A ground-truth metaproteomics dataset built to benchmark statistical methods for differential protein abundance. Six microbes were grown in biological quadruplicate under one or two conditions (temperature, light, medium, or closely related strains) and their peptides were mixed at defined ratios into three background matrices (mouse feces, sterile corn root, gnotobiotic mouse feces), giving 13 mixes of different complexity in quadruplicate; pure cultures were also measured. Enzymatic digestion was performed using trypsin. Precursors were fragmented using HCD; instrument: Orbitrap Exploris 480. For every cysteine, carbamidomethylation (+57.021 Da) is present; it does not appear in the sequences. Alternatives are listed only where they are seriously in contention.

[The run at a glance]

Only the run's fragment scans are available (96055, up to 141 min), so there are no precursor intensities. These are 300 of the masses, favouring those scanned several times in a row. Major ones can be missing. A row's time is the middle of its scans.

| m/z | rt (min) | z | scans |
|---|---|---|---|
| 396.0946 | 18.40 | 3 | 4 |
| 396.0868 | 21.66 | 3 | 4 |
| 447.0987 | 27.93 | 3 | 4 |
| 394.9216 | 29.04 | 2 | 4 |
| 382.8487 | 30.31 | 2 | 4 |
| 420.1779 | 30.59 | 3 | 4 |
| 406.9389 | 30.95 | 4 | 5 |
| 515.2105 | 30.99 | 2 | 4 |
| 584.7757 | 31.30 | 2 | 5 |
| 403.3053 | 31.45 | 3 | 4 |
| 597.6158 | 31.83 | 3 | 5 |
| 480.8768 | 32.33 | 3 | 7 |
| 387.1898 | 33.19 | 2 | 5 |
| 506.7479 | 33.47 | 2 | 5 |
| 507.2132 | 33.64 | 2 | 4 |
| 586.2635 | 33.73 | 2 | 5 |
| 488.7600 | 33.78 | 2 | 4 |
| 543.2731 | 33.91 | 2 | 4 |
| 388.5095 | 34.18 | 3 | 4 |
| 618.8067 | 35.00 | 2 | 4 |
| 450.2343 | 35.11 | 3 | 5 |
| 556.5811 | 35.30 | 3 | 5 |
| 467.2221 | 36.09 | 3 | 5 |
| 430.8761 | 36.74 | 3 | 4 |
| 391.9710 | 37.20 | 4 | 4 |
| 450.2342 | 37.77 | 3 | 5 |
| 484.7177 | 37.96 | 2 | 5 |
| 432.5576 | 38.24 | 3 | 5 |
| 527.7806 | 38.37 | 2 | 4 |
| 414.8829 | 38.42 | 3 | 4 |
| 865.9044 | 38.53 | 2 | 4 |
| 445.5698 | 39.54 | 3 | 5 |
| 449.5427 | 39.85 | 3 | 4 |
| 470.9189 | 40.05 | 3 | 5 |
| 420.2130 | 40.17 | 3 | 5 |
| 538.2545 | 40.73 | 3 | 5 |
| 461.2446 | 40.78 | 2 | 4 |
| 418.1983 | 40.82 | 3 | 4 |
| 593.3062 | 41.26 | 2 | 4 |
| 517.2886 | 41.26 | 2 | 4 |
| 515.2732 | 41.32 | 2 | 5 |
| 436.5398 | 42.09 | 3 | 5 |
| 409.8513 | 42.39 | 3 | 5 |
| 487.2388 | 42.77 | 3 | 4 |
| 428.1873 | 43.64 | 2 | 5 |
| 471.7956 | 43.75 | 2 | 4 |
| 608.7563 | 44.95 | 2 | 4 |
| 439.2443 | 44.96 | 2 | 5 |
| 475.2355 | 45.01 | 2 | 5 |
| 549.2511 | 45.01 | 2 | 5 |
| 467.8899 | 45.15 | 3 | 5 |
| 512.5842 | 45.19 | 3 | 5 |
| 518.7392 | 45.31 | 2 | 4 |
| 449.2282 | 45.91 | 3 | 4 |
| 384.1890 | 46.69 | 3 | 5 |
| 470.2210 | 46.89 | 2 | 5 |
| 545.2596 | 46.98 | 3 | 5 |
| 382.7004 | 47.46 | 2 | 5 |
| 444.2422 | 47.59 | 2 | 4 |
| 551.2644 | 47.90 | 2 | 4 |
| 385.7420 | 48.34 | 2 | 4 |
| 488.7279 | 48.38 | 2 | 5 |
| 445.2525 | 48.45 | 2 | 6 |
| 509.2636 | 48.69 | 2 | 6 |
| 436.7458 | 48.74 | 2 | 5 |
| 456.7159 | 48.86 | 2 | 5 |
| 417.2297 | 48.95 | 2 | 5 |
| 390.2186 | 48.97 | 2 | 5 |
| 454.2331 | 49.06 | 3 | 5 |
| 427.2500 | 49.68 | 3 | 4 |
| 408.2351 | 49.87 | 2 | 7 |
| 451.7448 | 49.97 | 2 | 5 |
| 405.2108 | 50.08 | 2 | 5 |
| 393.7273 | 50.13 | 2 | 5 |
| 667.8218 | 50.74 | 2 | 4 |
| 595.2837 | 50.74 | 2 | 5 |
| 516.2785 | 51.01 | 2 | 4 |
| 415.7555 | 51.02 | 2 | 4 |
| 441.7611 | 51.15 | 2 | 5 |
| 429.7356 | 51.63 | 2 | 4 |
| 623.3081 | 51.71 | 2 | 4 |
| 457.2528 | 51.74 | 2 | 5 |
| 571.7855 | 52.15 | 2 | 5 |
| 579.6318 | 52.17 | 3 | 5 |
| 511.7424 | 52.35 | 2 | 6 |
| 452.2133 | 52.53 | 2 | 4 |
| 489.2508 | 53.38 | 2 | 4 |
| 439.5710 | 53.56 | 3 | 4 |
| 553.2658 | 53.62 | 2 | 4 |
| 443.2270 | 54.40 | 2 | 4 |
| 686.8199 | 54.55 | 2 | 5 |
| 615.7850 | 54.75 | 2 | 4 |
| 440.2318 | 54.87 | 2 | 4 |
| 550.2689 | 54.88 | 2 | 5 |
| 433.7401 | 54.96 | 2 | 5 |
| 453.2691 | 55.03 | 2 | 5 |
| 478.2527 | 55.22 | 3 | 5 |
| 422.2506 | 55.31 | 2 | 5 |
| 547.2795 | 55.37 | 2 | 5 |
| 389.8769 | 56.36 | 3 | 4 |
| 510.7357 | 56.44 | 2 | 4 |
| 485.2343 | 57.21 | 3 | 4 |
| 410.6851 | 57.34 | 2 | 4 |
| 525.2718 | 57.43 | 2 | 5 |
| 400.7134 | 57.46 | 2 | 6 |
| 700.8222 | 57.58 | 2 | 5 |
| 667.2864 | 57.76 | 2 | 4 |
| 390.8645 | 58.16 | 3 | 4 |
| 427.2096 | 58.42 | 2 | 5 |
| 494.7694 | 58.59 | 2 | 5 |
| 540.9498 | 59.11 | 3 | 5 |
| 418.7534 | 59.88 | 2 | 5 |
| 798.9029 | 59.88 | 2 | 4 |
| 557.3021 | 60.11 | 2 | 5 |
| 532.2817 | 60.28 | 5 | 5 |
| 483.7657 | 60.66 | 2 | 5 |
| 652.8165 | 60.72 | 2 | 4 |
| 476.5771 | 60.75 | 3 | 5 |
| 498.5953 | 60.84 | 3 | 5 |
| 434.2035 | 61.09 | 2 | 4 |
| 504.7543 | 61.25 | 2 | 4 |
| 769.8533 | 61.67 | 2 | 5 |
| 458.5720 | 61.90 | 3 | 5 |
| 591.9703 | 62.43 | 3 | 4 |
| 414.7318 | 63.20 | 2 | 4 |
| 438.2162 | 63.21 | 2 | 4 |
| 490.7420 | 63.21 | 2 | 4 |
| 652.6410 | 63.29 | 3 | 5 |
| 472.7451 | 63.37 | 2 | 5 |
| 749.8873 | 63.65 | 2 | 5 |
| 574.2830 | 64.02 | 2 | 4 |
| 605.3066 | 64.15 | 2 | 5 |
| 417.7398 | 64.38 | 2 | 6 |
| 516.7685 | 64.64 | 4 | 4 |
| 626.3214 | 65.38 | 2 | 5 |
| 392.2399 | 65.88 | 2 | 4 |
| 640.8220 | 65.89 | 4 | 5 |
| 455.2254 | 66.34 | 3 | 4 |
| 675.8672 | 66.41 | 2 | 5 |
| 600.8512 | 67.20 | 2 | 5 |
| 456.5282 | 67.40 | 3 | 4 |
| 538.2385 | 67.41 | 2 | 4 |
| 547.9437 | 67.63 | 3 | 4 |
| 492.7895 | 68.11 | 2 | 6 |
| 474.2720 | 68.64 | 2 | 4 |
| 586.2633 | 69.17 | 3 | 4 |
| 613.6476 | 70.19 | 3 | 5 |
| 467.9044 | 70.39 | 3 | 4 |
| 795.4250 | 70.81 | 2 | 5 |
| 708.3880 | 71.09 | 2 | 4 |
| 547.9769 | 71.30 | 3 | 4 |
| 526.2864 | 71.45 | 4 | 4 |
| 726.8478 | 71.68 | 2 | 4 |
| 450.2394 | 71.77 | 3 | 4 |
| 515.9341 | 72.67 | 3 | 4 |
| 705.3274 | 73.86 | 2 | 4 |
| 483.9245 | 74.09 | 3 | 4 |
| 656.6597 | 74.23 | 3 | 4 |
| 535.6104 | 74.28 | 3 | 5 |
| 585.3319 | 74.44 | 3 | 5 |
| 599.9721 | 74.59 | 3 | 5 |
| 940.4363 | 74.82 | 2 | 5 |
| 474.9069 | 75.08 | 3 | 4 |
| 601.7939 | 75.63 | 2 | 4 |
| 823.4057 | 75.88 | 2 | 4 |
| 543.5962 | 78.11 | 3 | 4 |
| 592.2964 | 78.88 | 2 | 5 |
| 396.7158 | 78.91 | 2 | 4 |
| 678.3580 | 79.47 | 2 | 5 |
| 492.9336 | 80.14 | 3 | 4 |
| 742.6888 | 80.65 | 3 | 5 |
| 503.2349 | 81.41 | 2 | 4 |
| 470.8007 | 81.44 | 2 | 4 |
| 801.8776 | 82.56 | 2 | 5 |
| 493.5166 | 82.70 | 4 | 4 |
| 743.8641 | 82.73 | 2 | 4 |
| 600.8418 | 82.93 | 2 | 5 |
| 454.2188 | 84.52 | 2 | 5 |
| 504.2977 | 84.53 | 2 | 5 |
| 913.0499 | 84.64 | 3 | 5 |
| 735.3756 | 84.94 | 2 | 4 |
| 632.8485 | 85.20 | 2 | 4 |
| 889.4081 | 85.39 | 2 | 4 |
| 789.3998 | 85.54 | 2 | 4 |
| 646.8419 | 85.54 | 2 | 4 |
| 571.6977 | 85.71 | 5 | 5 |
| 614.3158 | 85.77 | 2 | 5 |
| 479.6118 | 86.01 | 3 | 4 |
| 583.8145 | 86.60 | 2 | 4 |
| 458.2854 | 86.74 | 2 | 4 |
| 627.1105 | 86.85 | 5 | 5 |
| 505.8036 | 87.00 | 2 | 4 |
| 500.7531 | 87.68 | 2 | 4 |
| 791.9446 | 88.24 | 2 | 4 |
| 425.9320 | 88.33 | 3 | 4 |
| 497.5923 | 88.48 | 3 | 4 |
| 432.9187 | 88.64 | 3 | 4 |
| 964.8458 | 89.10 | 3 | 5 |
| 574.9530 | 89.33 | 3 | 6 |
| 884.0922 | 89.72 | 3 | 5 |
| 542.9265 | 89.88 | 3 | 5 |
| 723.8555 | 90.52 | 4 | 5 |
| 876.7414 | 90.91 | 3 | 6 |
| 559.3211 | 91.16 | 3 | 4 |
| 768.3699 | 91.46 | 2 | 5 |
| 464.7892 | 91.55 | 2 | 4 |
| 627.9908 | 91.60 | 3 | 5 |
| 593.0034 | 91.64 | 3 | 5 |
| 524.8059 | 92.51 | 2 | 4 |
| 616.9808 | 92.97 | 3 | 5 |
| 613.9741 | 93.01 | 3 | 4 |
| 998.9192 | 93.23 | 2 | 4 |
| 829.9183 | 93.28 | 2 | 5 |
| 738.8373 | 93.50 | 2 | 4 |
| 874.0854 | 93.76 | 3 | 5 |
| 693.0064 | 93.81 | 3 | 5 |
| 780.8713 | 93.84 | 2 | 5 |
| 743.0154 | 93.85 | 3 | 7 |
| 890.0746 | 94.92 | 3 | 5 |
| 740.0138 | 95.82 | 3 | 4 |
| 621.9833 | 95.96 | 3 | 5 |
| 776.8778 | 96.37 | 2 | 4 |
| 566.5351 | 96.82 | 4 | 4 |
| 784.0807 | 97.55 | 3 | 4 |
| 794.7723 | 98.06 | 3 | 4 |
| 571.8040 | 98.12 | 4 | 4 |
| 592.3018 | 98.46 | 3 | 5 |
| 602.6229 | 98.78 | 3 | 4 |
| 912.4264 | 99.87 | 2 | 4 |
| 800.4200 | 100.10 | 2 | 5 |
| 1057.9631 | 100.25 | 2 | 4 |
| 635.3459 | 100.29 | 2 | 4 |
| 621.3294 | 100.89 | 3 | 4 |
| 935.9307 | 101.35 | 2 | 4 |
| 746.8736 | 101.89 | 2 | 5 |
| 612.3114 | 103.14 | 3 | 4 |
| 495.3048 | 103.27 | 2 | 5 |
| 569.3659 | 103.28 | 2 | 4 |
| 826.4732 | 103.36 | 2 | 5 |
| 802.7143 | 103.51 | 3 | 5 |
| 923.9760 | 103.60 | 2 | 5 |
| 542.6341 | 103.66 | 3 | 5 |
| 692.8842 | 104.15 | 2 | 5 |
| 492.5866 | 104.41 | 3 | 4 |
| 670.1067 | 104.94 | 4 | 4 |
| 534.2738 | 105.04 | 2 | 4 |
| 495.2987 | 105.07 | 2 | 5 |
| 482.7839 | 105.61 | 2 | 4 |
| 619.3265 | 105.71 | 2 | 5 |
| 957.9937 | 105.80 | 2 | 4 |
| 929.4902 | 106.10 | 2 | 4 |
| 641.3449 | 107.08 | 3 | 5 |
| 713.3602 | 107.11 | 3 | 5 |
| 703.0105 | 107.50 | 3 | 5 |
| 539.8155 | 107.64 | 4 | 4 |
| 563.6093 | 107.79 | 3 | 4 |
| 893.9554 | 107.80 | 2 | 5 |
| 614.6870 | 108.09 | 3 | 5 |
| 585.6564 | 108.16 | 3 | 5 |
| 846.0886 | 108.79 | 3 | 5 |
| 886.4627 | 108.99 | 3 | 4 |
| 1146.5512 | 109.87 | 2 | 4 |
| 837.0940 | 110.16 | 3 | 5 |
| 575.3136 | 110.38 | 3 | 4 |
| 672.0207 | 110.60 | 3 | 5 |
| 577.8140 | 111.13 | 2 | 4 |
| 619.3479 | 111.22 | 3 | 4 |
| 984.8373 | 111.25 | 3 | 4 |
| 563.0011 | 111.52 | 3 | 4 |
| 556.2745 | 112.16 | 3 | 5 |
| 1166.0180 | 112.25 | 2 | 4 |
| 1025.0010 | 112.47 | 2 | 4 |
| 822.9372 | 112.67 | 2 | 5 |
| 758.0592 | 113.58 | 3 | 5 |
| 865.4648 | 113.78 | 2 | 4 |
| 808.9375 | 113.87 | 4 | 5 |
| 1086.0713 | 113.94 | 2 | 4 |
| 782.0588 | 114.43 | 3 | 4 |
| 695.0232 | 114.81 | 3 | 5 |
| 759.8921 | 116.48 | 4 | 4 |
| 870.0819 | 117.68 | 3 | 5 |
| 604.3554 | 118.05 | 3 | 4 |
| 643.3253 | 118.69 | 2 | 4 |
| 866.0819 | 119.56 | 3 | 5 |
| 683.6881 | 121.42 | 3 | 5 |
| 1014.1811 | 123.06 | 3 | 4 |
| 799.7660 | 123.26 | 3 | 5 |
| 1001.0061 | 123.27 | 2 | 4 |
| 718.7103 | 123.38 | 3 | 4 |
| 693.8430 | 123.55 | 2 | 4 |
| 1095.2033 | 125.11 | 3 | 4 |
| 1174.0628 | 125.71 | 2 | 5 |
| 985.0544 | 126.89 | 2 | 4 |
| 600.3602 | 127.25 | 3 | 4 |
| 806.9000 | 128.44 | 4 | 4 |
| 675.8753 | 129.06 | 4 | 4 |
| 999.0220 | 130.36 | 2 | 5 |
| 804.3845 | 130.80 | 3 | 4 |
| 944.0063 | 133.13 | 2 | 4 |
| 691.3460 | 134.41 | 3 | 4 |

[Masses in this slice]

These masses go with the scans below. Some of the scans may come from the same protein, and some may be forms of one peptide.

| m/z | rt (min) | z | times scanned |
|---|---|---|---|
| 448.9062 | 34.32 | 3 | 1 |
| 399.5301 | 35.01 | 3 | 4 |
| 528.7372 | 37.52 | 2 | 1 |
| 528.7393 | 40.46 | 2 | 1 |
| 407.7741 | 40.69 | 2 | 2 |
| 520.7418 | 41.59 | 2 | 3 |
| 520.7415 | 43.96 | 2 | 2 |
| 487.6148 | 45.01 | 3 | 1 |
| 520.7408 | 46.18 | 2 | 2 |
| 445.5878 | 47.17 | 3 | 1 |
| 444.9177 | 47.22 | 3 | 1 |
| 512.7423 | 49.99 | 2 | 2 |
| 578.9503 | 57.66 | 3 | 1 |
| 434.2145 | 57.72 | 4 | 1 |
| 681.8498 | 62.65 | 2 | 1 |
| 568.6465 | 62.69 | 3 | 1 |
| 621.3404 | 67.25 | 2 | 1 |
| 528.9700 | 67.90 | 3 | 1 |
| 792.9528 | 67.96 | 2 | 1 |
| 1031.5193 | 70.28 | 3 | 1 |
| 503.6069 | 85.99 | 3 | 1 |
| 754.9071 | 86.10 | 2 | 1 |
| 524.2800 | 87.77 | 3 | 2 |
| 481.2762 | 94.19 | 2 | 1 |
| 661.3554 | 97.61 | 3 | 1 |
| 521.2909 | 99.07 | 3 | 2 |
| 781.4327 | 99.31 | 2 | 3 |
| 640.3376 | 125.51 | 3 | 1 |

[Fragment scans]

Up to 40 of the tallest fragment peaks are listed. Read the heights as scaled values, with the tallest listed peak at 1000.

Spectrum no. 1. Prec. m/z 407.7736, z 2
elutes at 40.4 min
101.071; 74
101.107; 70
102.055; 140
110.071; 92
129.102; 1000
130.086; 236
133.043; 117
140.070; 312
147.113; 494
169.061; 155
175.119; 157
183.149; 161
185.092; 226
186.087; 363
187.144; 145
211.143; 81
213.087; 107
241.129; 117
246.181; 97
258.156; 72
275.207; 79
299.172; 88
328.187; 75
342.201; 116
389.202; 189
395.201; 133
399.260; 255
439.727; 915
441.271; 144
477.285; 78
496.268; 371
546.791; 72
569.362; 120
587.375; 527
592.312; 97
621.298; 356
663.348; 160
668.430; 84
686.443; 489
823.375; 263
Proposed peptide: KVVELVK (prob. 99%)
Source protein: HTH-type transcriptional regulator (phrR, Q1MMC1, Rhizobium johnstonii)
Fragment matches: a1 = 101.11, E immonium = 102.06, y1-H2O = 129.10, y1-NH3 = 130.09, y1 = 147.11, b2-NH3 = 211.14, y2 = 246.18, int VVE = 328.19, int VEL = 342.20, prec-NH3²⁺ = 399.26, int VVEL = 441.27, b5 = 569.36, y5 = 587.38, b6 = 668.43, y6 = 686.44

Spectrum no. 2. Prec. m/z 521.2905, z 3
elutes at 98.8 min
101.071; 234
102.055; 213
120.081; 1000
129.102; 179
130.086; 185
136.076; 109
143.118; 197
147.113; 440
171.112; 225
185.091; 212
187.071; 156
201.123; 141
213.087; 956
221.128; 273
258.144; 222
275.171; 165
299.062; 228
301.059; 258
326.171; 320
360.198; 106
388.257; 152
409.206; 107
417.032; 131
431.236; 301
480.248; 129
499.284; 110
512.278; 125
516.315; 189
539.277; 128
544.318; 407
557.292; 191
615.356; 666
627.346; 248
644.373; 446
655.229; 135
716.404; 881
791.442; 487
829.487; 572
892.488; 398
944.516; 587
Proposed peptide: LGESLGITFQQIQK (prob. 99%)
Source protein: HTH-type transcriptional regulator (phrR, Q1MMC1, Rhizobium johnstonii)
Fragment matches: Q immonium = 101.07, E immonium = 102.06, F immonium = 120.08, y1-H2O = 129.10, y1-NH3 = 130.09, a2 = 143.12, y1 = 147.11, b2 = 171.11, y2-NH3 = 258.14, y2 = 275.17, y3 = 388.26, y4-NH3 = 499.28, y4 = 516.32, b6-H2O = 539.28, b6 = 557.29, y5-NH3 = 627.35, y5 = 644.37, y6 = 791.44, y7 = 892.49

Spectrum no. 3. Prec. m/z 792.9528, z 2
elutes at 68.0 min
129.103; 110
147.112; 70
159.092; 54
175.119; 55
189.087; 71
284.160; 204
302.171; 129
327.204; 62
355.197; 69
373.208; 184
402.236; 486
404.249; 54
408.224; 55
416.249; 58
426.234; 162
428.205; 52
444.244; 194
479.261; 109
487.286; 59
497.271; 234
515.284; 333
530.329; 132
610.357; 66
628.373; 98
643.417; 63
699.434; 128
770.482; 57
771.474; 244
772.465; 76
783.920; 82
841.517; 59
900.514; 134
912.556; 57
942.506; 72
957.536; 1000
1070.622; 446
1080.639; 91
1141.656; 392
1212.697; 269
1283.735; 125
Proposed peptide: STLAAAIGEGALKPGTK (prob. 99%)
Source protein: GntR family transcriptional regulator (RL0988, Q1MKL9, Rhizobium johnstonii)
Fragment matches: y1-H2O = 129.10, y1 = 147.11, b2 = 189.09, b3-H2O = 284.16, b3 = 302.17, int LAAA = 327.20, b4-H2O = 355.20, b4 = 373.21, y4 = 402.24, a5 = 416.25, b5-H2O = 426.23, b5 = 444.24, a6 = 487.29, b6-H2O = 497.27, b6 = 515.28, y5 = 530.33, b7-H2O = 610.36, b7 = 628.37, y6 = 643.42, y8 = 771.47, y9 = 900.51, y10 = 957.54, y11 = 1070.62, y12 = 1141.66, y13 = 1212.70, y14 = 1283.74

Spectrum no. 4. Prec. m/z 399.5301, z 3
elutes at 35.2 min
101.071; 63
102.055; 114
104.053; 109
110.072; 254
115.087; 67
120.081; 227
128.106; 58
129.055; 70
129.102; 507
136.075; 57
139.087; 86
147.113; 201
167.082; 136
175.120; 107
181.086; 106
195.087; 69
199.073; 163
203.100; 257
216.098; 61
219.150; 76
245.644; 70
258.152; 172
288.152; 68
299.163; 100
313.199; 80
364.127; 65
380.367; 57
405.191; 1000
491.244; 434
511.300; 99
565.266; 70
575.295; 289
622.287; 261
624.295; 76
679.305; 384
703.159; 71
Proposed peptide: RTM[+15.9949]LGMSQEK (prob. 99%)
Source protein: HTH-type transcriptional regulator (phrR, Q1MMC1, Rhizobium johnstonii)
Fragment matches: Q immonium = 101.07, E immonium = 102.06, M immonium = 104.05, y1-H2O = 129.10, y1 = 147.11, b3²⁺ = 203.10, int SQ = 216.10, b2 = 258.15, b5²⁺ = 288.15, b3 = 405.19, y4 = 491.24, b5-CH4SO = 511.30, b5 = 575.30, y5 = 622.29, y6 = 679.31

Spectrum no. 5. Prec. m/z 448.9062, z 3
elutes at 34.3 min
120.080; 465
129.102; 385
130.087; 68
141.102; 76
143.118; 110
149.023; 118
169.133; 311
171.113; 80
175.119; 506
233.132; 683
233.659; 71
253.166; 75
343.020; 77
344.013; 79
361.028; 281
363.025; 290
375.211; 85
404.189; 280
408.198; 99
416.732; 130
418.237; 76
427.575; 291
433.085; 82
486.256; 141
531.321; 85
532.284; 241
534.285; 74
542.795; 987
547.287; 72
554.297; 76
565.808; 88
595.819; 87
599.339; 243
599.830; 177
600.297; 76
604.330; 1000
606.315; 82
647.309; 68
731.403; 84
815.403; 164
Proposed peptide: M[+15.9949]LIRPADKNDR (prob. 99%)
Source protein: Acetyltransferase (pRL110290, Q1M697, Rhizobium johnstonii)
Fragment matches: y1 = 175.12, a2 = 233.13, y3 = 404.19, y7²⁺ = 408.20, prec-CH4SO³⁺ = 427.58, y8²⁺ = 486.26, y4 = 532.28, y9-NH3²⁺ = 534.29, y9²⁺ = 542.80, y10²⁺ = 599.34, y5 = 647.31, y7 = 815.40

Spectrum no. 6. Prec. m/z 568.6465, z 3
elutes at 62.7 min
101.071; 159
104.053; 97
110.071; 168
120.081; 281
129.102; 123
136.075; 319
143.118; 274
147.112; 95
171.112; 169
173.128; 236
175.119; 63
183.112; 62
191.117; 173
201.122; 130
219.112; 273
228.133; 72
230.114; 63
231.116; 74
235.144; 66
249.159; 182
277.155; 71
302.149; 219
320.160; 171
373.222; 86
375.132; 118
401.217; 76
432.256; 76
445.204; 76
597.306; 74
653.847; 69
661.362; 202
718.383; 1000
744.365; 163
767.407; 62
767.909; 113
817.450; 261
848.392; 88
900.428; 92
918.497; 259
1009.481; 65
Proposed peptide: AVAGVLLAGAHPTEQNR (prob. 90%)
Source protein: Xanthine dehydrogenase YagS, fad binding subunit (yagS, Q1M4F9, Rhizobium johnstonii)
Fragment matches: Q immonium = 101.07, H immonium = 110.07, a2 = 143.12, b2 = 171.11, y1 = 175.12, y11²⁺ = 597.31, y12²⁺ = 653.85, y6 = 744.37, y15²⁺ = 767.41, y15²⁺+i = 767.91, y9 = 1009.48
Likely interfering peptide: FATVGGATLGSR (2+, m/z 568.81): b2 = 219.11, b3 = 320.16, y4 = 432.26, y7 = 661.36, y8 = 718.38, y9 = 817.45, y10 = 918.50

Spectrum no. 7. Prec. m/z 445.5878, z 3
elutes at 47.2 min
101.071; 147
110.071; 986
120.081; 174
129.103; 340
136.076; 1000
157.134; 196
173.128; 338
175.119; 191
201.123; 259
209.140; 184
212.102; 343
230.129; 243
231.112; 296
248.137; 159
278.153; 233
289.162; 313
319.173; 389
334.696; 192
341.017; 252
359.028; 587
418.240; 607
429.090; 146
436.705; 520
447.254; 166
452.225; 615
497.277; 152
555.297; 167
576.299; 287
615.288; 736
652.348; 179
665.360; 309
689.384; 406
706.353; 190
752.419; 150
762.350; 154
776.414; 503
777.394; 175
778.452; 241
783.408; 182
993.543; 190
Proposed peptide: KPNPIDIHVGSR picked at isotope +2 (prob. 99%)
Source protein: HTH-type transcriptional regulator (phrR, Q1MMC1, Rhizobium johnstonii)
Fragment matches: H immonium = 110.07, y1 = 175.12, y5²⁺ = 278.15, y3 = 319.17, y6²⁺ = 334.70, y4 = 418.24, y9²⁺ = 497.28, y5 = 555.30, b6 = 665.36, b7 = 778.45, y7 = 783.41, y9 = 993.54

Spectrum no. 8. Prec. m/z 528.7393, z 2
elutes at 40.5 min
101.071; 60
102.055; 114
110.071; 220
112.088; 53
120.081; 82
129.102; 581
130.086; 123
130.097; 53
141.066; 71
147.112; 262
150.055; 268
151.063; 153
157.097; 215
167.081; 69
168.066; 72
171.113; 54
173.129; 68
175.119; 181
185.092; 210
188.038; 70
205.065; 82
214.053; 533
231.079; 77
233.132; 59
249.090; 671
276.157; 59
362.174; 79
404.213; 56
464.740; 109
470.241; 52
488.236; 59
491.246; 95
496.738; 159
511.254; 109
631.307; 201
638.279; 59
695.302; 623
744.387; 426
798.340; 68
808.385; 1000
Proposed peptide: TM[+15.9949]LGM[+15.9949]SQEK (prob. 99%)
Source protein: HTH-type transcriptional regulator (phrR, Q1MMC1, Rhizobium johnstonii)
Fragment matches: Q immonium = 101.07, E immonium = 102.06, y1-H2O = 129.10, y1-NH3 = 130.09, y1 = 147.11, int LG = 171.11, b2-CH4SO = 185.09, int GM[+15.9949] = 205.07, b2-H2O = 231.08, b2 = 249.09, y2 = 276.16, b3 = 362.17, y3 = 404.21, y4 = 491.25, prec-CH4SO²⁺ = 496.74, y6-CH4SO = 631.31, y5 = 638.28, y6 = 695.30, y7-CH4SO = 744.39, y7 = 808.39

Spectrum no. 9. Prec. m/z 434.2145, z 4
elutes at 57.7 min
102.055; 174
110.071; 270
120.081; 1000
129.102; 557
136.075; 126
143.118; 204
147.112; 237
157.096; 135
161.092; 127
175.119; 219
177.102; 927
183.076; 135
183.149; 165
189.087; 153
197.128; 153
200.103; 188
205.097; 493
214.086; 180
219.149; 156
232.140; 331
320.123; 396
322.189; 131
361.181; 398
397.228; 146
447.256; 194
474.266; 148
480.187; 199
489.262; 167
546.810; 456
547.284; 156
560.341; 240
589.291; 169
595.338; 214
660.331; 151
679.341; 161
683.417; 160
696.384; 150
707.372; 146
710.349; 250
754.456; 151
Proposed peptide: AQQLMDHHLADIEGR (prob. 99%)
Source protein: GntR family transcriptional regulator (RL0988, Q1MKL9, Rhizobium johnstonii)
Fragment matches: E immonium = 102.06, H immonium = 110.07, y1 = 175.12, b2-NH3 = 183.08, b2 = 200.10, y2 = 232.14, y3 = 361.18, y4 = 474.27, y5 = 589.29, y6 = 660.33

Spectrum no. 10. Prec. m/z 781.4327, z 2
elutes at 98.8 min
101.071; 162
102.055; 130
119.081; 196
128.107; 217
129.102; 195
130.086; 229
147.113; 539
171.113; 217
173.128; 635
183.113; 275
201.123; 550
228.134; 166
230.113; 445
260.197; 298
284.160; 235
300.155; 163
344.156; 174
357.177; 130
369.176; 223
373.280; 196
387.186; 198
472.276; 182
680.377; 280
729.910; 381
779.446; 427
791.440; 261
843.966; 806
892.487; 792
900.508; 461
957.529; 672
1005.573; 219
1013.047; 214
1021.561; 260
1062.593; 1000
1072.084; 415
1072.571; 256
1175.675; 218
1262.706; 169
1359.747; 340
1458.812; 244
Same neutral mass as scan 2, in a different charge state and at about the same time. Recurring here: scan 2's b2, y1, y6 and y7.
Proposed peptide: LGESLGITFQQIQK (prob. 98%)
Source protein: HTH-type transcriptional regulator (phrR, Q1MMC1, Rhizobium johnstonii)
Fragment matches: Q immonium = 101.07, E immonium = 102.06, y1-H2O = 129.10, y1-NH3 = 130.09, y1 = 147.11, b2 = 171.11, b3 = 300.16, b4-H2O = 369.18, b4 = 387.19, y6 = 791.44, y7 = 892.49, y8 = 1005.57, y9 = 1062.59, y10 = 1175.68, y11 = 1262.71

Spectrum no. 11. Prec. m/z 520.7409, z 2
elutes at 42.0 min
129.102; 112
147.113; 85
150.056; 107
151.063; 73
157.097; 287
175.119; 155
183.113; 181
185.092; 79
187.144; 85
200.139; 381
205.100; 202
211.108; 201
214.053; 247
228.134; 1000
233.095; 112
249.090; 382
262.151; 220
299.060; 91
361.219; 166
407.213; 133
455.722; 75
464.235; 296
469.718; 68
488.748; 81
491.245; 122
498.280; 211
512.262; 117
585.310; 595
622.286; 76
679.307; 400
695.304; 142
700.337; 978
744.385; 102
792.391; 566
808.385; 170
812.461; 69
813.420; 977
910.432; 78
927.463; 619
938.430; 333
Against scan 8, this peptide measures about 16.00 Da lighter. Recurring here: scan 8's b2, y1 and y4. Shifted by that mass: scan 8's y5 to 622.29, y6 to 679.31, y7 to 792.39.
Proposed peptide: TM[+15.9949]LGMSQEK (prob. 99%)
Source protein: HTH-type transcriptional regulator (phrR, Q1MMC1, Rhizobium johnstonii)
Fragment matches: y1-H2O = 129.10, y1 = 147.11, b2-CH4SO = 185.09, b2 = 249.09, y4 = 491.25, y5 = 622.29, y6 = 679.31, y7 = 792.39
Likely interfering peptide: INLDSHVSR (2+, m/z 520.78): y1 = 175.12, b2 = 228.13, y2 = 262.15, y3 = 361.22, y4 = 498.28, y5 = 585.31, y6 = 700.34, y7 = 813.42, y8 = 927.46

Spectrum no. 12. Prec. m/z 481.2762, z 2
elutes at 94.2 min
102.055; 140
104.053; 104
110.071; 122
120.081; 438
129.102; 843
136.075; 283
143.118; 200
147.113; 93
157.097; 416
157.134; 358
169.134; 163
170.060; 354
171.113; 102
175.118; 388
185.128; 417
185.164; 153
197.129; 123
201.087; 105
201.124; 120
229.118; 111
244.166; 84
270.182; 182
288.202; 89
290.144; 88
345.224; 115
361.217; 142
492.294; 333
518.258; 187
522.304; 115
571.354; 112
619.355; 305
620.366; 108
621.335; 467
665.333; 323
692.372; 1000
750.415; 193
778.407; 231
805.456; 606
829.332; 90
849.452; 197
Proposed peptide: GVLAEFGLR (prob. 99%)
Source protein: nitrile hydratase (nthA, Q1MEA0, Rhizobium johnstonii)
Fragment matches: E immonium = 102.06, F immonium = 120.08, a2 = 129.10, int GL-CO = 143.12, b2 = 157.10, int LA-CO = 157.13, int GL = 171.11, y1 = 175.12, int LA = 185.13, int AE = 201.09, b3 = 270.18, y2 = 288.20, y3 = 345.22, y4 = 492.29, y5 = 621.34, y6 = 692.37, y7 = 805.46

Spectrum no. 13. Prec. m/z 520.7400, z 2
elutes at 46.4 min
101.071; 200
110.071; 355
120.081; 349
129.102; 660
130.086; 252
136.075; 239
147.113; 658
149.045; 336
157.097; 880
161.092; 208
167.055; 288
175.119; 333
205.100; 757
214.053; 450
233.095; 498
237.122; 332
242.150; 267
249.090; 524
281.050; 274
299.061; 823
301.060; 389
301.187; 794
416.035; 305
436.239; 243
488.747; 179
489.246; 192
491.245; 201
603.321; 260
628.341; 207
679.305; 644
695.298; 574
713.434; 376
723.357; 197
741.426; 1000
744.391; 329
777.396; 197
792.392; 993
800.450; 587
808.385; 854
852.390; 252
Relative to scan 8, the neutral mass is about 16.00 Da lighter. Shared peaks include that scan's y1, y4, y6 and y7. Shifted by that mass: scan 8's b2 to 233.10.
Proposed peptide: TMLGM[+15.9949]SQEK (prob. 60%) or TM[+15.9949]LGMSQEK (prob. 40%)
Positional isomers that this scan does not fully resolve.
Source protein: HTH-type transcriptional regulator (phrR, Q1MMC1, Rhizobium johnstonii)
Fragment matches, assuming the first: Q immonium = 101.07, y1-H2O = 129.10, y1-NH3 = 130.09, y1 = 147.11, a2 = 205.10, b2 = 233.10, y4-H2O²⁺ = 237.12, y4 = 491.25, y6 = 695.30, y7-CH4SO = 744.39, y7 = 808.39

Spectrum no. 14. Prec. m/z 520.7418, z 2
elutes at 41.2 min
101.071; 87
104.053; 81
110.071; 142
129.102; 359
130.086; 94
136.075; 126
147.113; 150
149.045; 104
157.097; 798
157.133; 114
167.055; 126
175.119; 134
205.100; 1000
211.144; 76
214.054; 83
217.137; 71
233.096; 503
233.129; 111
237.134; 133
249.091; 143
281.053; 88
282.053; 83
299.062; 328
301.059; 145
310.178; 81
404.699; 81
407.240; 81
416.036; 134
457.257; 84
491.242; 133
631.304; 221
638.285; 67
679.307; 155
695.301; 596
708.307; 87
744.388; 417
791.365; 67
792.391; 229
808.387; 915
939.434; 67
Compared with scan 8, this peptide measures about 15.99 Da lighter. The peaks in common include that scan's y1, y4, y5, y6 and y7. Shifted by that mass: scan 8's b2 to 233.10.
Proposed peptide: TMLGM[+15.9949]SQEK (prob. 99%)
Source protein: HTH-type transcriptional regulator (phrR, Q1MMC1, Rhizobium johnstonii)
Fragment matches: Q immonium = 101.07, M immonium = 104.05, y1-H2O = 129.10, y1-NH3 = 130.09, y1 = 147.11, a2 = 205.10, b2 = 233.10, y7²⁺ = 404.70, y4 = 491.24, y6-CH4SO = 631.30, y5 = 638.29, y6 = 695.30, y7-CH4SO = 744.39, y7-NH3 = 791.37, y7 = 808.39, y8 = 939.43

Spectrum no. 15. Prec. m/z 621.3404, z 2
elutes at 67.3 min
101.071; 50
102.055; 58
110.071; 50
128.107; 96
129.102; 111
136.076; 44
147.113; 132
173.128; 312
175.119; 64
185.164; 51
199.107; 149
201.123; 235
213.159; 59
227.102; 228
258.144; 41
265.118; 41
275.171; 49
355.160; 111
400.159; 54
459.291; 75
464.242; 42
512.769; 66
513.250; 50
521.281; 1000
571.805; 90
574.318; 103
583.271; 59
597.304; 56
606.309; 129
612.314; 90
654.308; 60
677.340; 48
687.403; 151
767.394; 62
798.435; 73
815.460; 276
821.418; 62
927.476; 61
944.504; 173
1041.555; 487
Proposed peptide: VTPEQLDALQK (prob. 99%)
Source protein: GntR family transcriptional regulator (RL0988, Q1MKL9, Rhizobium johnstonii)
Fragment matches: Q immonium = 101.07, E immonium = 102.06, y1-H2O = 129.10, y1 = 147.11, a2 = 173.13, int TP = 199.11, b2 = 201.12, int PE = 227.10, y2-NH3 = 258.14, y2 = 275.17, int PEQ = 355.16, y4 = 459.29, y8-NH3²⁺ = 464.24, y9-NH3²⁺ = 512.77, y9²⁺ = 521.28, y10²⁺ = 571.81, y5 = 574.32, int PEQLD = 583.27, int PEQLDA = 654.31, y6 = 687.40, y7-NH3 = 798.44, y7 = 815.46, y8-NH3 = 927.48, y8 = 944.50, y9 = 1041.56

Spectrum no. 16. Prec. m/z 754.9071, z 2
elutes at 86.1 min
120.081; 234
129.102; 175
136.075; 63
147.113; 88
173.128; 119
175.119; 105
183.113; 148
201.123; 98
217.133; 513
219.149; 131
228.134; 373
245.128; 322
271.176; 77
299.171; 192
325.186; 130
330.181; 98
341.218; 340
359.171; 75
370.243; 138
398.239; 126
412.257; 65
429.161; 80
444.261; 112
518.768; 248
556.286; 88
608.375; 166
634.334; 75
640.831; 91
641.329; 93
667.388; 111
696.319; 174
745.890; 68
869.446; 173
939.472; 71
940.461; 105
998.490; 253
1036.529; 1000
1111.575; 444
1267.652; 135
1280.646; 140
Proposed peptide: GALGVLESDHLLER (prob. 99%)
Source protein: GntR family transcriptional regulator (RL0988, Q1MKL9, Rhizobium johnstonii)
Fragment matches: y1 = 175.12, a4 = 271.18, b4 = 299.17, a5 = 370.24, b5 = 398.24, y9²⁺ = 556.29, y11²⁺ = 634.33, y5 = 667.39, y7 = 869.45, y8 = 998.49, y9 = 1111.58, y11 = 1267.65
Likely interfering peptide: LNPFPSEDPVAPPK (2+, m/z 754.40): y1 = 147.11, b2 = 228.13, b3 = 325.19, y3 = 341.22, y4 = 412.26, y6 = 608.38, y9 = 939.47, y10 = 1036.53, y12 = 1280.65

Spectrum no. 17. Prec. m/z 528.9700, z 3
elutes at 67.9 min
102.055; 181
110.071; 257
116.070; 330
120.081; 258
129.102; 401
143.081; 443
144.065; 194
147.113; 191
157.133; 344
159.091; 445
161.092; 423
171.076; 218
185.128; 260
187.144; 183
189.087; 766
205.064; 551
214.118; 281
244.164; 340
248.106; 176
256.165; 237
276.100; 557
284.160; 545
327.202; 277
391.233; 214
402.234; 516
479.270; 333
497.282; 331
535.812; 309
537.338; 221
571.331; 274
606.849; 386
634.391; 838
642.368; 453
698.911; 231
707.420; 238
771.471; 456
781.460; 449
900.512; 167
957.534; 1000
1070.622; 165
The same neutral mass as scan 3, in a different charge state and at about the same time. The peaks in common include scan 3's b2, y1, y4, y8, y9, y10 and y11.
Proposed peptide: STLAAAIGEGALKPGTK (prob. 99%)
Source protein: GntR family transcriptional regulator (RL0988, Q1MKL9, Rhizobium johnstonii)
Fragment matches: E immonium = 102.06, y2-NH3²⁺ = 116.07, y1-H2O = 129.10, int AA = 143.08, y1 = 147.11, int LA-CO = 157.13, a2 = 161.09, b2-H2O = 171.08, int LA = 185.13, b2 = 189.09, int AAA = 214.12, int LAA = 256.17, b3-H2O = 284.16, int LAAA = 327.20, y4 = 402.23, y10²⁺ = 479.27, y11²⁺ = 535.81, y12²⁺ = 571.33, y13²⁺ = 606.85, y14²⁺ = 642.37, y15²⁺ = 698.91, y8 = 771.47, y9 = 900.51, y10 = 957.53, y11 = 1070.62
Likely interfering peptide: M[+15.9949]GAFPPPVPK (2+, m/z 528.78): b2 = 205.06, y2 = 244.16, b3 = 276.10, y5 = 537.34, y6 = 634.39, y7 = 781.46

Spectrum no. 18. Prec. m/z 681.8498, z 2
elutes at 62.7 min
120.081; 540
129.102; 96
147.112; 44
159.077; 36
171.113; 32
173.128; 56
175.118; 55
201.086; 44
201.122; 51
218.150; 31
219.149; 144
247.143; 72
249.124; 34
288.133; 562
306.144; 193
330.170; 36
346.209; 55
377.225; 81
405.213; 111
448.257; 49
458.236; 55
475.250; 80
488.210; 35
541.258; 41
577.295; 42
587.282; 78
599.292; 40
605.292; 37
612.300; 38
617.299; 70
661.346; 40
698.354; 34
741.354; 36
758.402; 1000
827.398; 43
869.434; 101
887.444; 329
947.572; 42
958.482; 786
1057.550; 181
Proposed peptide: GTFVAEPSVEQAK (prob. 99%)
Source protein: GntR family transcriptional regulator (RL0988, Q1MKL9, Rhizobium johnstonii)
Fragment matches: F immonium = 120.08, y1-H2O = 129.10, y1 = 147.11, b2 = 159.08, int VA = 171.11, int AE = 201.09, y2-NH3 = 201.12, y2 = 218.15, int FV-CO = 219.15, int FV = 247.14, int TF = 249.12, b3-H2O = 288.13, b3 = 306.14, y3 = 346.21, b4 = 405.21, b5-H2O = 458.24, y4 = 475.25, int PSVEQ = 541.26, a6 = 577.30, b6-H2O = 587.28, b6 = 605.29, int PSVEQA = 612.30, y6 = 661.35, y7 = 758.40, y8-H2O = 869.43, y8 = 887.44, y9 = 958.48, y10 = 1057.55

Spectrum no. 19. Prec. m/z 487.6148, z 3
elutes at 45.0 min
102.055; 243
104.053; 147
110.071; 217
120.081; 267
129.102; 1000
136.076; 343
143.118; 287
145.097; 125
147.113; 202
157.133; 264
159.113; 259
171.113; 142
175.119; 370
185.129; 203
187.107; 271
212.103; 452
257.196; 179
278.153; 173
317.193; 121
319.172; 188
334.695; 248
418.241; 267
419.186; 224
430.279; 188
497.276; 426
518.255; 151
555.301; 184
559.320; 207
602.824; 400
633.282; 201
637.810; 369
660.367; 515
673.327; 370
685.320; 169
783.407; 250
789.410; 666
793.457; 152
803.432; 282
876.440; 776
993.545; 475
Proposed peptide: KKPNPIDIHVGSR (prob. 99%)
Source protein: HTH-type transcriptional regulator (phrR, Q1MMC1, Rhizobium johnstonii)
Fragment matches: H immonium = 110.07, b2²⁺ = 129.10, y1 = 175.12, b2 = 257.20, y5²⁺ = 278.15, y3 = 319.17, y6²⁺ = 334.70, y4 = 418.24, y9²⁺ = 497.28, y5 = 555.30, y11²⁺ = 602.82, y7 = 783.41, b7 = 793.46, y9 = 993.55
Likely interfering peptide: VSETELAAR (2+, m/z 488.26): b2 = 187.11, y3 = 317.19, y4 = 430.28, y5 = 559.32, y6 = 660.37, y7 = 789.41, y8 = 876.44

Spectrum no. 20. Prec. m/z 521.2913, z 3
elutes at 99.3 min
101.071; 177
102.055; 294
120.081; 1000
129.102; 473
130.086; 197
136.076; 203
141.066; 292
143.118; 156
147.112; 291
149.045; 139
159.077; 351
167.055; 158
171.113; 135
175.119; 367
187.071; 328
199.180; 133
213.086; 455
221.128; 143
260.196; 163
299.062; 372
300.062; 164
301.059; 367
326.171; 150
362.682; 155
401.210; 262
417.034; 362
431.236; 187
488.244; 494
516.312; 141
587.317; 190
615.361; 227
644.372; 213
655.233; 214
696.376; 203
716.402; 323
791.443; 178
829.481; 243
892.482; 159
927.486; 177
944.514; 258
Same neutral mass as scan 10, in a different charge state and at about the same time. The peaks in common include that scan's b2, y1, y6 and y7.
Proposed peptide: LGESLGITFQQIQK (prob. 90%)
Source protein: HTH-type transcriptional regulator (phrR, Q1MMC1, Rhizobium johnstonii)
Fragment matches: Q immonium = 101.07, E immonium = 102.06, F immonium = 120.08, y1-H2O = 129.10, y1-NH3 = 130.09, a2 = 143.12, y1 = 147.11, b2 = 171.11, y4 = 516.31, y5 = 644.37, y12²⁺ = 696.38, y6 = 791.44, y7 = 892.48

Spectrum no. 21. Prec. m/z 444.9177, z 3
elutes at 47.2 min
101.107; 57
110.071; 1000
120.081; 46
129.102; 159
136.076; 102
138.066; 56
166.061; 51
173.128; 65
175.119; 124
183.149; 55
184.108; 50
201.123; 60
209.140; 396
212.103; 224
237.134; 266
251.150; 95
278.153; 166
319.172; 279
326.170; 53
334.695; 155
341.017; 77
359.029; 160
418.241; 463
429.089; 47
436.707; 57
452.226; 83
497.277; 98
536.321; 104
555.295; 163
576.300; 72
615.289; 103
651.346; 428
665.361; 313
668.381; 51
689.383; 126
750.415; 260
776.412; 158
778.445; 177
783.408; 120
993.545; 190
Relative to scan 19, the neutral mass is about 128.09 Da lighter. Shared peaks include scan 19's y3, y4, y5, y5²⁺, y6²⁺, y7, y9 and y9²⁺. Shifted by that mass: that scan's b7 to 665.36 (b6 here).
Proposed peptide: KPNPIDIHVGSR (prob. 99%)
Source protein: HTH-type transcriptional regulator (phrR, Q1MMC1, Rhizobium johnstonii)
Fragment matches: a1 = 101.11, H immonium = 110.07, y1 = 175.12, int PN-CO = 184.11, int HV-CO = 209.14, int PN = 212.10, int HV = 237.13, int IH = 251.15, y5²⁺ = 278.15, y3 = 319.17, int PID = 326.17, y6²⁺ = 334.70, y4 = 418.24, y9²⁺ = 497.28, y5 = 555.30, b6 = 665.36, y6 = 668.38, b7 = 778.45, y7 = 783.41, y9 = 993.55

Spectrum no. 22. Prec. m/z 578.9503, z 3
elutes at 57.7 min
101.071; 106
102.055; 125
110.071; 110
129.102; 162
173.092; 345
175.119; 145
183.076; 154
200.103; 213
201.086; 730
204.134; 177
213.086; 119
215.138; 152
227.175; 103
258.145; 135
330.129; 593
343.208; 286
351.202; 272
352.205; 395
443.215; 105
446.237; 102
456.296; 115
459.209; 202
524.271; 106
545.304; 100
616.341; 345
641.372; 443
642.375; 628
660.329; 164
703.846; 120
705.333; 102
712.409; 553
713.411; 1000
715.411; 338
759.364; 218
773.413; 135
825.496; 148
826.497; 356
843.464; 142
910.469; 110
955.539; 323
Proposed peptide: AQQLMDHHLADIEGR picked at isotope +1 (prob. 80%) or AQDLMEHHLADIEGR (prob. 5%)
More than one sequence is compatible with the scan.
Source protein: GntR family transcriptional regulator (RL0988, Q1MKL9, Rhizobium johnstonii), if the peptide is right
Fragment matches, assuming the first: Q immonium = 101.07, E immonium = 102.06, H immonium = 110.07, y1 = 175.12, b2-NH3 = 183.08, b2 = 200.10, y9²⁺ = 524.27, y6 = 660.33, y12²⁺ = 703.85, y13-NH3²⁺ = 759.36, y7 = 773.41, y8 = 910.47
Likely interfering peptide: AEEIAGQLPAR (2+, m/z 577.81): b2 = 201.09, b3 = 330.13, y3 = 343.21, b4 = 443.22, y4 = 456.30, y6 = 641.37, y7 = 712.41, y8 = 825.50

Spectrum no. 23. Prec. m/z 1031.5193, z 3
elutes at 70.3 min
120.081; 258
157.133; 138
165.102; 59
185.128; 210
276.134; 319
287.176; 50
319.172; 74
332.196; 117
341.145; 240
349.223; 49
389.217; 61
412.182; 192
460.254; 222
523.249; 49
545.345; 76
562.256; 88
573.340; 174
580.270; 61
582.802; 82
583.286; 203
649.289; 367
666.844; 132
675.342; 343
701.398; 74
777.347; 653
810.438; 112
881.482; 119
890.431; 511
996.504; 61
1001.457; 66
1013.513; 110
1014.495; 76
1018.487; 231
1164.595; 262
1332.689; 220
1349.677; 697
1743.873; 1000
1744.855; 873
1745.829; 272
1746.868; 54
Proposed peptide: not identified

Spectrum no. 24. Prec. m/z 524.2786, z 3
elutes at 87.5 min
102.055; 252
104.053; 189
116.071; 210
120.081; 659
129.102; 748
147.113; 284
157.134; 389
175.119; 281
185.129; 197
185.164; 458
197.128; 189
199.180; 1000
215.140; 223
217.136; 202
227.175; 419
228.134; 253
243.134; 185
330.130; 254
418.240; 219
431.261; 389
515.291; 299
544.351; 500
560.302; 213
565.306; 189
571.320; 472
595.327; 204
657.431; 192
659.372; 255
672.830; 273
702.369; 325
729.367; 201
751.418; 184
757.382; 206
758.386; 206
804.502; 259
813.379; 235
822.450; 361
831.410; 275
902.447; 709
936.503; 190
Proposed peptide: ILEEAIAEHFGVSR (prob. 99%)
Source protein: GntR family transcriptional regulator (RL0988, Q1MKL9, Rhizobium johnstonii)
Fragment matches: E immonium = 102.06, F immonium = 120.08, y1 = 175.12, a2 = 199.18, b2 = 227.18, int EEA = 330.13, y4 = 418.24, y5 = 565.31, y12²⁺ = 672.83, y6 = 702.37, y13²⁺ = 729.37, y7 = 831.41, y8 = 902.45

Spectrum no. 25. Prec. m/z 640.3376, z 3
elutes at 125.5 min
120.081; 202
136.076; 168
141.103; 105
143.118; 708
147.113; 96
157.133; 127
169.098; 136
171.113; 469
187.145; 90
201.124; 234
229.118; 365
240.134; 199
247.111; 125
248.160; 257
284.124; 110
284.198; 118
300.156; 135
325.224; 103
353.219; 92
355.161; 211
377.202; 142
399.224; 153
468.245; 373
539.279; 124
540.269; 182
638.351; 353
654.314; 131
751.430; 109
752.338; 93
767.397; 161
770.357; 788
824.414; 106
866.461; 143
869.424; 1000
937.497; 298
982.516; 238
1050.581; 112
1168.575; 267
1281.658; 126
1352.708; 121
Proposed peptide: GLIDPAAIDAIVETYETK (prob. 99%)
Source protein: nitrile hydratase (nthA, Q1MEA0, Rhizobium johnstonii)
Fragment matches: Y immonium = 136.08, int PA-CO = 141.10, a2 = 143.12, y1 = 147.11, int PA = 169.10, b2 = 171.11, int ID-CO = 201.12, int ID = 229.12, int PAA = 240.13, y2 = 248.16, int DPA = 284.12, b3 = 284.20, int AID = 300.16, int PAAI = 353.22, int DPAA = 355.16, y3 = 377.20, b4 = 399.22, int PAAID = 468.25, int PAAIDA = 539.28, y4 = 540.27, b7 = 638.35, b8 = 751.43, y6-H2O = 752.34, y6 = 770.36, b9 = 866.46, y7 = 869.42, b10 = 937.50, y8 = 982.52, b11 = 1050.58, y10 = 1168.58, y11 = 1281.66, y12 = 1352.71

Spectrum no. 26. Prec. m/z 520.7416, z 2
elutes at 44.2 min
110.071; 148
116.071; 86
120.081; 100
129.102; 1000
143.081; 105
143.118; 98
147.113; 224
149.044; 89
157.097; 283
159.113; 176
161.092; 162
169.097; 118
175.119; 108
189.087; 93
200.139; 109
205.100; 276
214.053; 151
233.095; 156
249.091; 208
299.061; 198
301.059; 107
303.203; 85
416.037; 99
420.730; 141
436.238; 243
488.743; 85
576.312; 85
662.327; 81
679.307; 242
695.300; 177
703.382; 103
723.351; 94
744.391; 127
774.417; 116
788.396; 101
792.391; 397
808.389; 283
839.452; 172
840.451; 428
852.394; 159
Proposed peptide: STEM[+15.9949]CLGVK (prob. 90%)
Source protein: Acetyl-coenzyme A carboxylase carboxyl transferase subunit alpha (accA, Q1MB43, Rhizobium johnstonii)
Fragment matches: y1-H2O = 129.10, y1 = 147.11, a2 = 161.09, b2 = 189.09, y3 = 303.20, prec-CH4SO²⁺ = 488.74, y5 = 576.31, y6 = 723.35, y7-CH4SO = 788.40, y7 = 852.39

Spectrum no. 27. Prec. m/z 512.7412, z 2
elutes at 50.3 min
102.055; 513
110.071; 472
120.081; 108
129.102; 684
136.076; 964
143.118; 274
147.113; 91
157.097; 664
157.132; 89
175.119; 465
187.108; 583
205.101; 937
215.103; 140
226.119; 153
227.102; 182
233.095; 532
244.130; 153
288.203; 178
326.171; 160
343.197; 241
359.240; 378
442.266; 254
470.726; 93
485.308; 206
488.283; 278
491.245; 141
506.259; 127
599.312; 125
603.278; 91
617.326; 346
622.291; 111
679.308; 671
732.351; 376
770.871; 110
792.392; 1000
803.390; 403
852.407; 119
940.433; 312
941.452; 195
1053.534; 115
Against scan 11, the neutral mass is about 16.00 Da lighter. Shared peaks include scan 11's y1, y4, y5, y6 and y7. Shifted by that mass: that scan's b2 to 233.10.
Proposed peptide: TMLGMSQEK (prob. 99%)
Source protein: HTH-type transcriptional regulator (phrR, Q1MMC1, Rhizobium johnstonii)
Fragment matches: E immonium = 102.06, y1-H2O = 129.10, y1 = 147.11, a2 = 205.10, b2 = 233.10, y4 = 491.25, y5 = 622.29, y6 = 679.31, y7 = 792.39
Likely interfering peptide: KDVYNEDKLHADEEALR (4+, m/z 512.00): y1 = 175.12, b2 = 244.13, y2 = 288.20, b3 = 343.20, y3 = 359.24, y4 = 488.28, b4 = 506.26, y5 = 617.33, y6 = 732.35, y7 = 803.39, y9 = 1053.53

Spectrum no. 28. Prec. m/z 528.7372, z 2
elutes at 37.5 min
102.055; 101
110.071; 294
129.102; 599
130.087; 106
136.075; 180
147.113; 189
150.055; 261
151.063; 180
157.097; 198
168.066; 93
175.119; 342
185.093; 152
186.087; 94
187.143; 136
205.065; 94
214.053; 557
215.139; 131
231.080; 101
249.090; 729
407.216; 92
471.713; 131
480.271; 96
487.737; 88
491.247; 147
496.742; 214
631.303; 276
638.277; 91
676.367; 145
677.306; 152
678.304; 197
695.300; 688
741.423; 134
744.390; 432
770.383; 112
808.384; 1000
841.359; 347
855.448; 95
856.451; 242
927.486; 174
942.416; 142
The same precursor as scan 8, but 3 min earlier. Recurring here: that scan's b2, y1, y4, y5, y6 and y7.
Proposed peptide: TM[+15.9949]LGM[+15.9949]SQEK (prob. 99%)
Source protein: HTH-type transcriptional regulator (phrR, Q1MMC1, Rhizobium johnstonii)
Fragment matches: E immonium = 102.06, y1-H2O = 129.10, y1-NH3 = 130.09, y1 = 147.11, b2-CH4SO = 185.09, b2-H2O = 231.08, b2 = 249.09, y4 = 491.25, prec-CH4SO²⁺ = 496.74, y6-CH4SO = 631.30, y5 = 638.28, y6 = 695.30, y7-CH4SO = 744.39, y7 = 808.38

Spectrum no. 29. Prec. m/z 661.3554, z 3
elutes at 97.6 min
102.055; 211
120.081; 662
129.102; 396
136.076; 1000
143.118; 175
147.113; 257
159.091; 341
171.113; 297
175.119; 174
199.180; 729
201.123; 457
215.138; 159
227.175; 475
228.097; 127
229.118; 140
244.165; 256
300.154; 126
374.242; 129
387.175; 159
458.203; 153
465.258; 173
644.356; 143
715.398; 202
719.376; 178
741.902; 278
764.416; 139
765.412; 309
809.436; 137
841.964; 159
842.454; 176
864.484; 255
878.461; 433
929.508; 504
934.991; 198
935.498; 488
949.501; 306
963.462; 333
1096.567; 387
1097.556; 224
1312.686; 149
Relative to scan 20, the neutral mass is about 420.19 Da heavier. The peaks in common include that scan's b2 and y1. Shifted by that mass: that scan's y7 to 1312.69 (y10 here).
Proposed peptide: LGESLGITFQQIQKYEK (prob. 90%)
Source protein: HTH-type transcriptional regulator (phrR, Q1MMC1, Rhizobium johnstonii)
Fragment matches: E immonium = 102.06, F immonium = 120.08, y1-H2O = 129.10, Y immonium = 136.08, a2 = 143.12, y1 = 147.11, b2 = 171.11, b3 = 300.15, y12²⁺ = 741.90, y14²⁺ = 841.96, y16²⁺ = 934.99, y10 = 1312.69
Likely interfering peptide: LLFAYAEATVPK (2+, m/z 661.87): b2 = 227.18, y2 = 244.17, b3 = 374.24, y6 = 644.36, y7 = 715.40, y8 = 878.46, y9 = 949.50, y10 = 1096.57

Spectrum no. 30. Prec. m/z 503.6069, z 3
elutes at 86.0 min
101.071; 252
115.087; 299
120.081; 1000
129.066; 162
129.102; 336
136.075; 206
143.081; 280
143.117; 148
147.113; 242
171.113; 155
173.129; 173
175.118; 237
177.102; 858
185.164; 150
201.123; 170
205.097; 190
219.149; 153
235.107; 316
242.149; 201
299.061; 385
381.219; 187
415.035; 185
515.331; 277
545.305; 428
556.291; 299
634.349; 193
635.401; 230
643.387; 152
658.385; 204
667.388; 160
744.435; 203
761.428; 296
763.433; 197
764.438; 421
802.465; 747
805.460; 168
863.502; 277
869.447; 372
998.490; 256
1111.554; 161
The same neutral mass as scan 16, at another charge and at about the same time. Shared peaks include scan 16's y1, y5, y7, y8 and y9²⁺.
Proposed peptide: GALGVLESDHLLER (prob. 99%)
Source protein: GntR family transcriptional regulator (RL0988, Q1MKL9, Rhizobium johnstonii)
Fragment matches: a2 = 101.07, b2 = 129.07, y1 = 175.12, b3 = 242.15, y9²⁺ = 556.29, y5 = 667.39, y7 = 869.45, y8 = 998.49

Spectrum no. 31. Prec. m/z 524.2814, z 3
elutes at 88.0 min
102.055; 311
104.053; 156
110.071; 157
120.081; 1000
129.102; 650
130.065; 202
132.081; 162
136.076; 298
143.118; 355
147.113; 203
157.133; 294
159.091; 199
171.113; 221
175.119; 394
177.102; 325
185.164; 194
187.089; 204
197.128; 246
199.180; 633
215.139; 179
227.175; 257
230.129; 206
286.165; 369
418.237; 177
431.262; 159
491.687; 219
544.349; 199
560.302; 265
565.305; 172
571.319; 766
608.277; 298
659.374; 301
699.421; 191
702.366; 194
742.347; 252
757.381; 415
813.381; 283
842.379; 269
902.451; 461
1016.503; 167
The same precursor as scan 24 and at about the same time. The peaks in common include that scan's b2, y1, y4, y5, y6 and y8.
Proposed peptide: ILEEAIAEHFGVSR (prob. 90%)
Source protein: GntR family transcriptional regulator (RL0988, Q1MKL9, Rhizobium johnstonii)
Fragment matches: E immonium = 102.06, H immonium = 110.07, F immonium = 120.08, y1 = 175.12, a2 = 199.18, b2 = 227.18, y4 = 418.24, y5 = 565.31, y6 = 702.37, y8 = 902.45

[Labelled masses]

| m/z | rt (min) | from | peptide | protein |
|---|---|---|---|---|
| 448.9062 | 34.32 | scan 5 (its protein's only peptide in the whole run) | M[+15.9949]LIRPADKNDR | Acetyltransferase (Q1M697) (rests on one peptide) |
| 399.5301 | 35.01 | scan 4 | RTM[+15.9949]LGMSQEK | phrR |
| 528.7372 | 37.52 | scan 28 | TM[+15.9949]LGM[+15.9949]SQEK | phrR |
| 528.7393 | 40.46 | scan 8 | TM[+15.9949]LGM[+15.9949]SQEK | phrR |
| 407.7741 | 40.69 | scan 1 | KVVELVK | phrR |
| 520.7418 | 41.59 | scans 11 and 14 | TMLGM[+15.9949]SQEK | phrR |
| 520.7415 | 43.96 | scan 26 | STEM[+15.9949]CLGVK | accA |
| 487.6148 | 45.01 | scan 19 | KKPNPIDIHVGSR | phrR |
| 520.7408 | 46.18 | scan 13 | TMLGM[+15.9949]SQEK (site uncertain) | phrR |
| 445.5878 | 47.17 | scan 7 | KPNPIDIHVGSR picked at isotope +2 | phrR |
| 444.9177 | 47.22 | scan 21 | KPNPIDIHVGSR | phrR |
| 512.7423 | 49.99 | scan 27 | TMLGMSQEK | phrR |
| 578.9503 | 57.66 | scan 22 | AQQLMDHHLADIEGR picked at isotope +1 (uncertain) | GntR family transcriptional regulator (Q1MKL9), if the peptide is right |
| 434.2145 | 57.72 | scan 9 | AQQLMDHHLADIEGR | GntR family transcriptional regulator (Q1MKL9) |
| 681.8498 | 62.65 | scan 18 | GTFVAEPSVEQAK | GntR family transcriptional regulator (Q1MKL9) |
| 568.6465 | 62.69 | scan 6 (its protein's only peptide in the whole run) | AVAGVLLAGAHPTEQNR | yagS (rests on one peptide) |
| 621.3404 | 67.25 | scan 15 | VTPEQLDALQK | GntR family transcriptional regulator (Q1MKL9) |
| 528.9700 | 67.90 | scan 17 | STLAAAIGEGALKPGTK | GntR family transcriptional regulator (Q1MKL9) |
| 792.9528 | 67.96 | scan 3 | STLAAAIGEGALKPGTK | GntR family transcriptional regulator (Q1MKL9) |
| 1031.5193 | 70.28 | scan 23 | unassigned | - |
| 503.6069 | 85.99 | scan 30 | GALGVLESDHLLER | GntR family transcriptional regulator (Q1MKL9) |
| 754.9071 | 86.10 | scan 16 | GALGVLESDHLLER | GntR family transcriptional regulator (Q1MKL9) |
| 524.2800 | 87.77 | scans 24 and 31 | ILEEAIAEHFGVSR | GntR family transcriptional regulator (Q1MKL9) |
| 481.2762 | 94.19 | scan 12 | GVLAEFGLR | nthA |
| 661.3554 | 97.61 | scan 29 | LGESLGITFQQIQKYEK | phrR |
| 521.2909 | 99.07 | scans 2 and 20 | LGESLGITFQQIQK | phrR |
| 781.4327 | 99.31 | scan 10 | LGESLGITFQQIQK | phrR |
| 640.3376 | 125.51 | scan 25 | GLIDPAAIDAIVETYETK | nthA |

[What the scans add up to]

- Scans 1, 2, 4, 7, 8, 10, 11, 13, 14, 19, 20, 21, 27, 28 and 29: 7 peptides of HTH-type transcriptional regulator (phrR, Q1MMC1, Rhizobium johnstonii). These scans cover residues 6-18, 23-49 and 123-129 of its 138 residues.
- Scans 3, 9, 15, 16, 17, 18, 24, 30 and 31: 6 peptides of GntR family transcriptional regulator (RL0988, Q1MKL9, Rhizobium johnstonii). These scans cover residues 34-64, 69-82, 87-99, 120-130 and 213-227 of its 248 residues. Scan 22 may belong here too.
- Scans 12 and 25: 2 peptides of nitrile hydratase (nthA, Q1MEA0, Rhizobium johnstonii). These scans cover residues 42-59 and 151-159 of its 217 residues.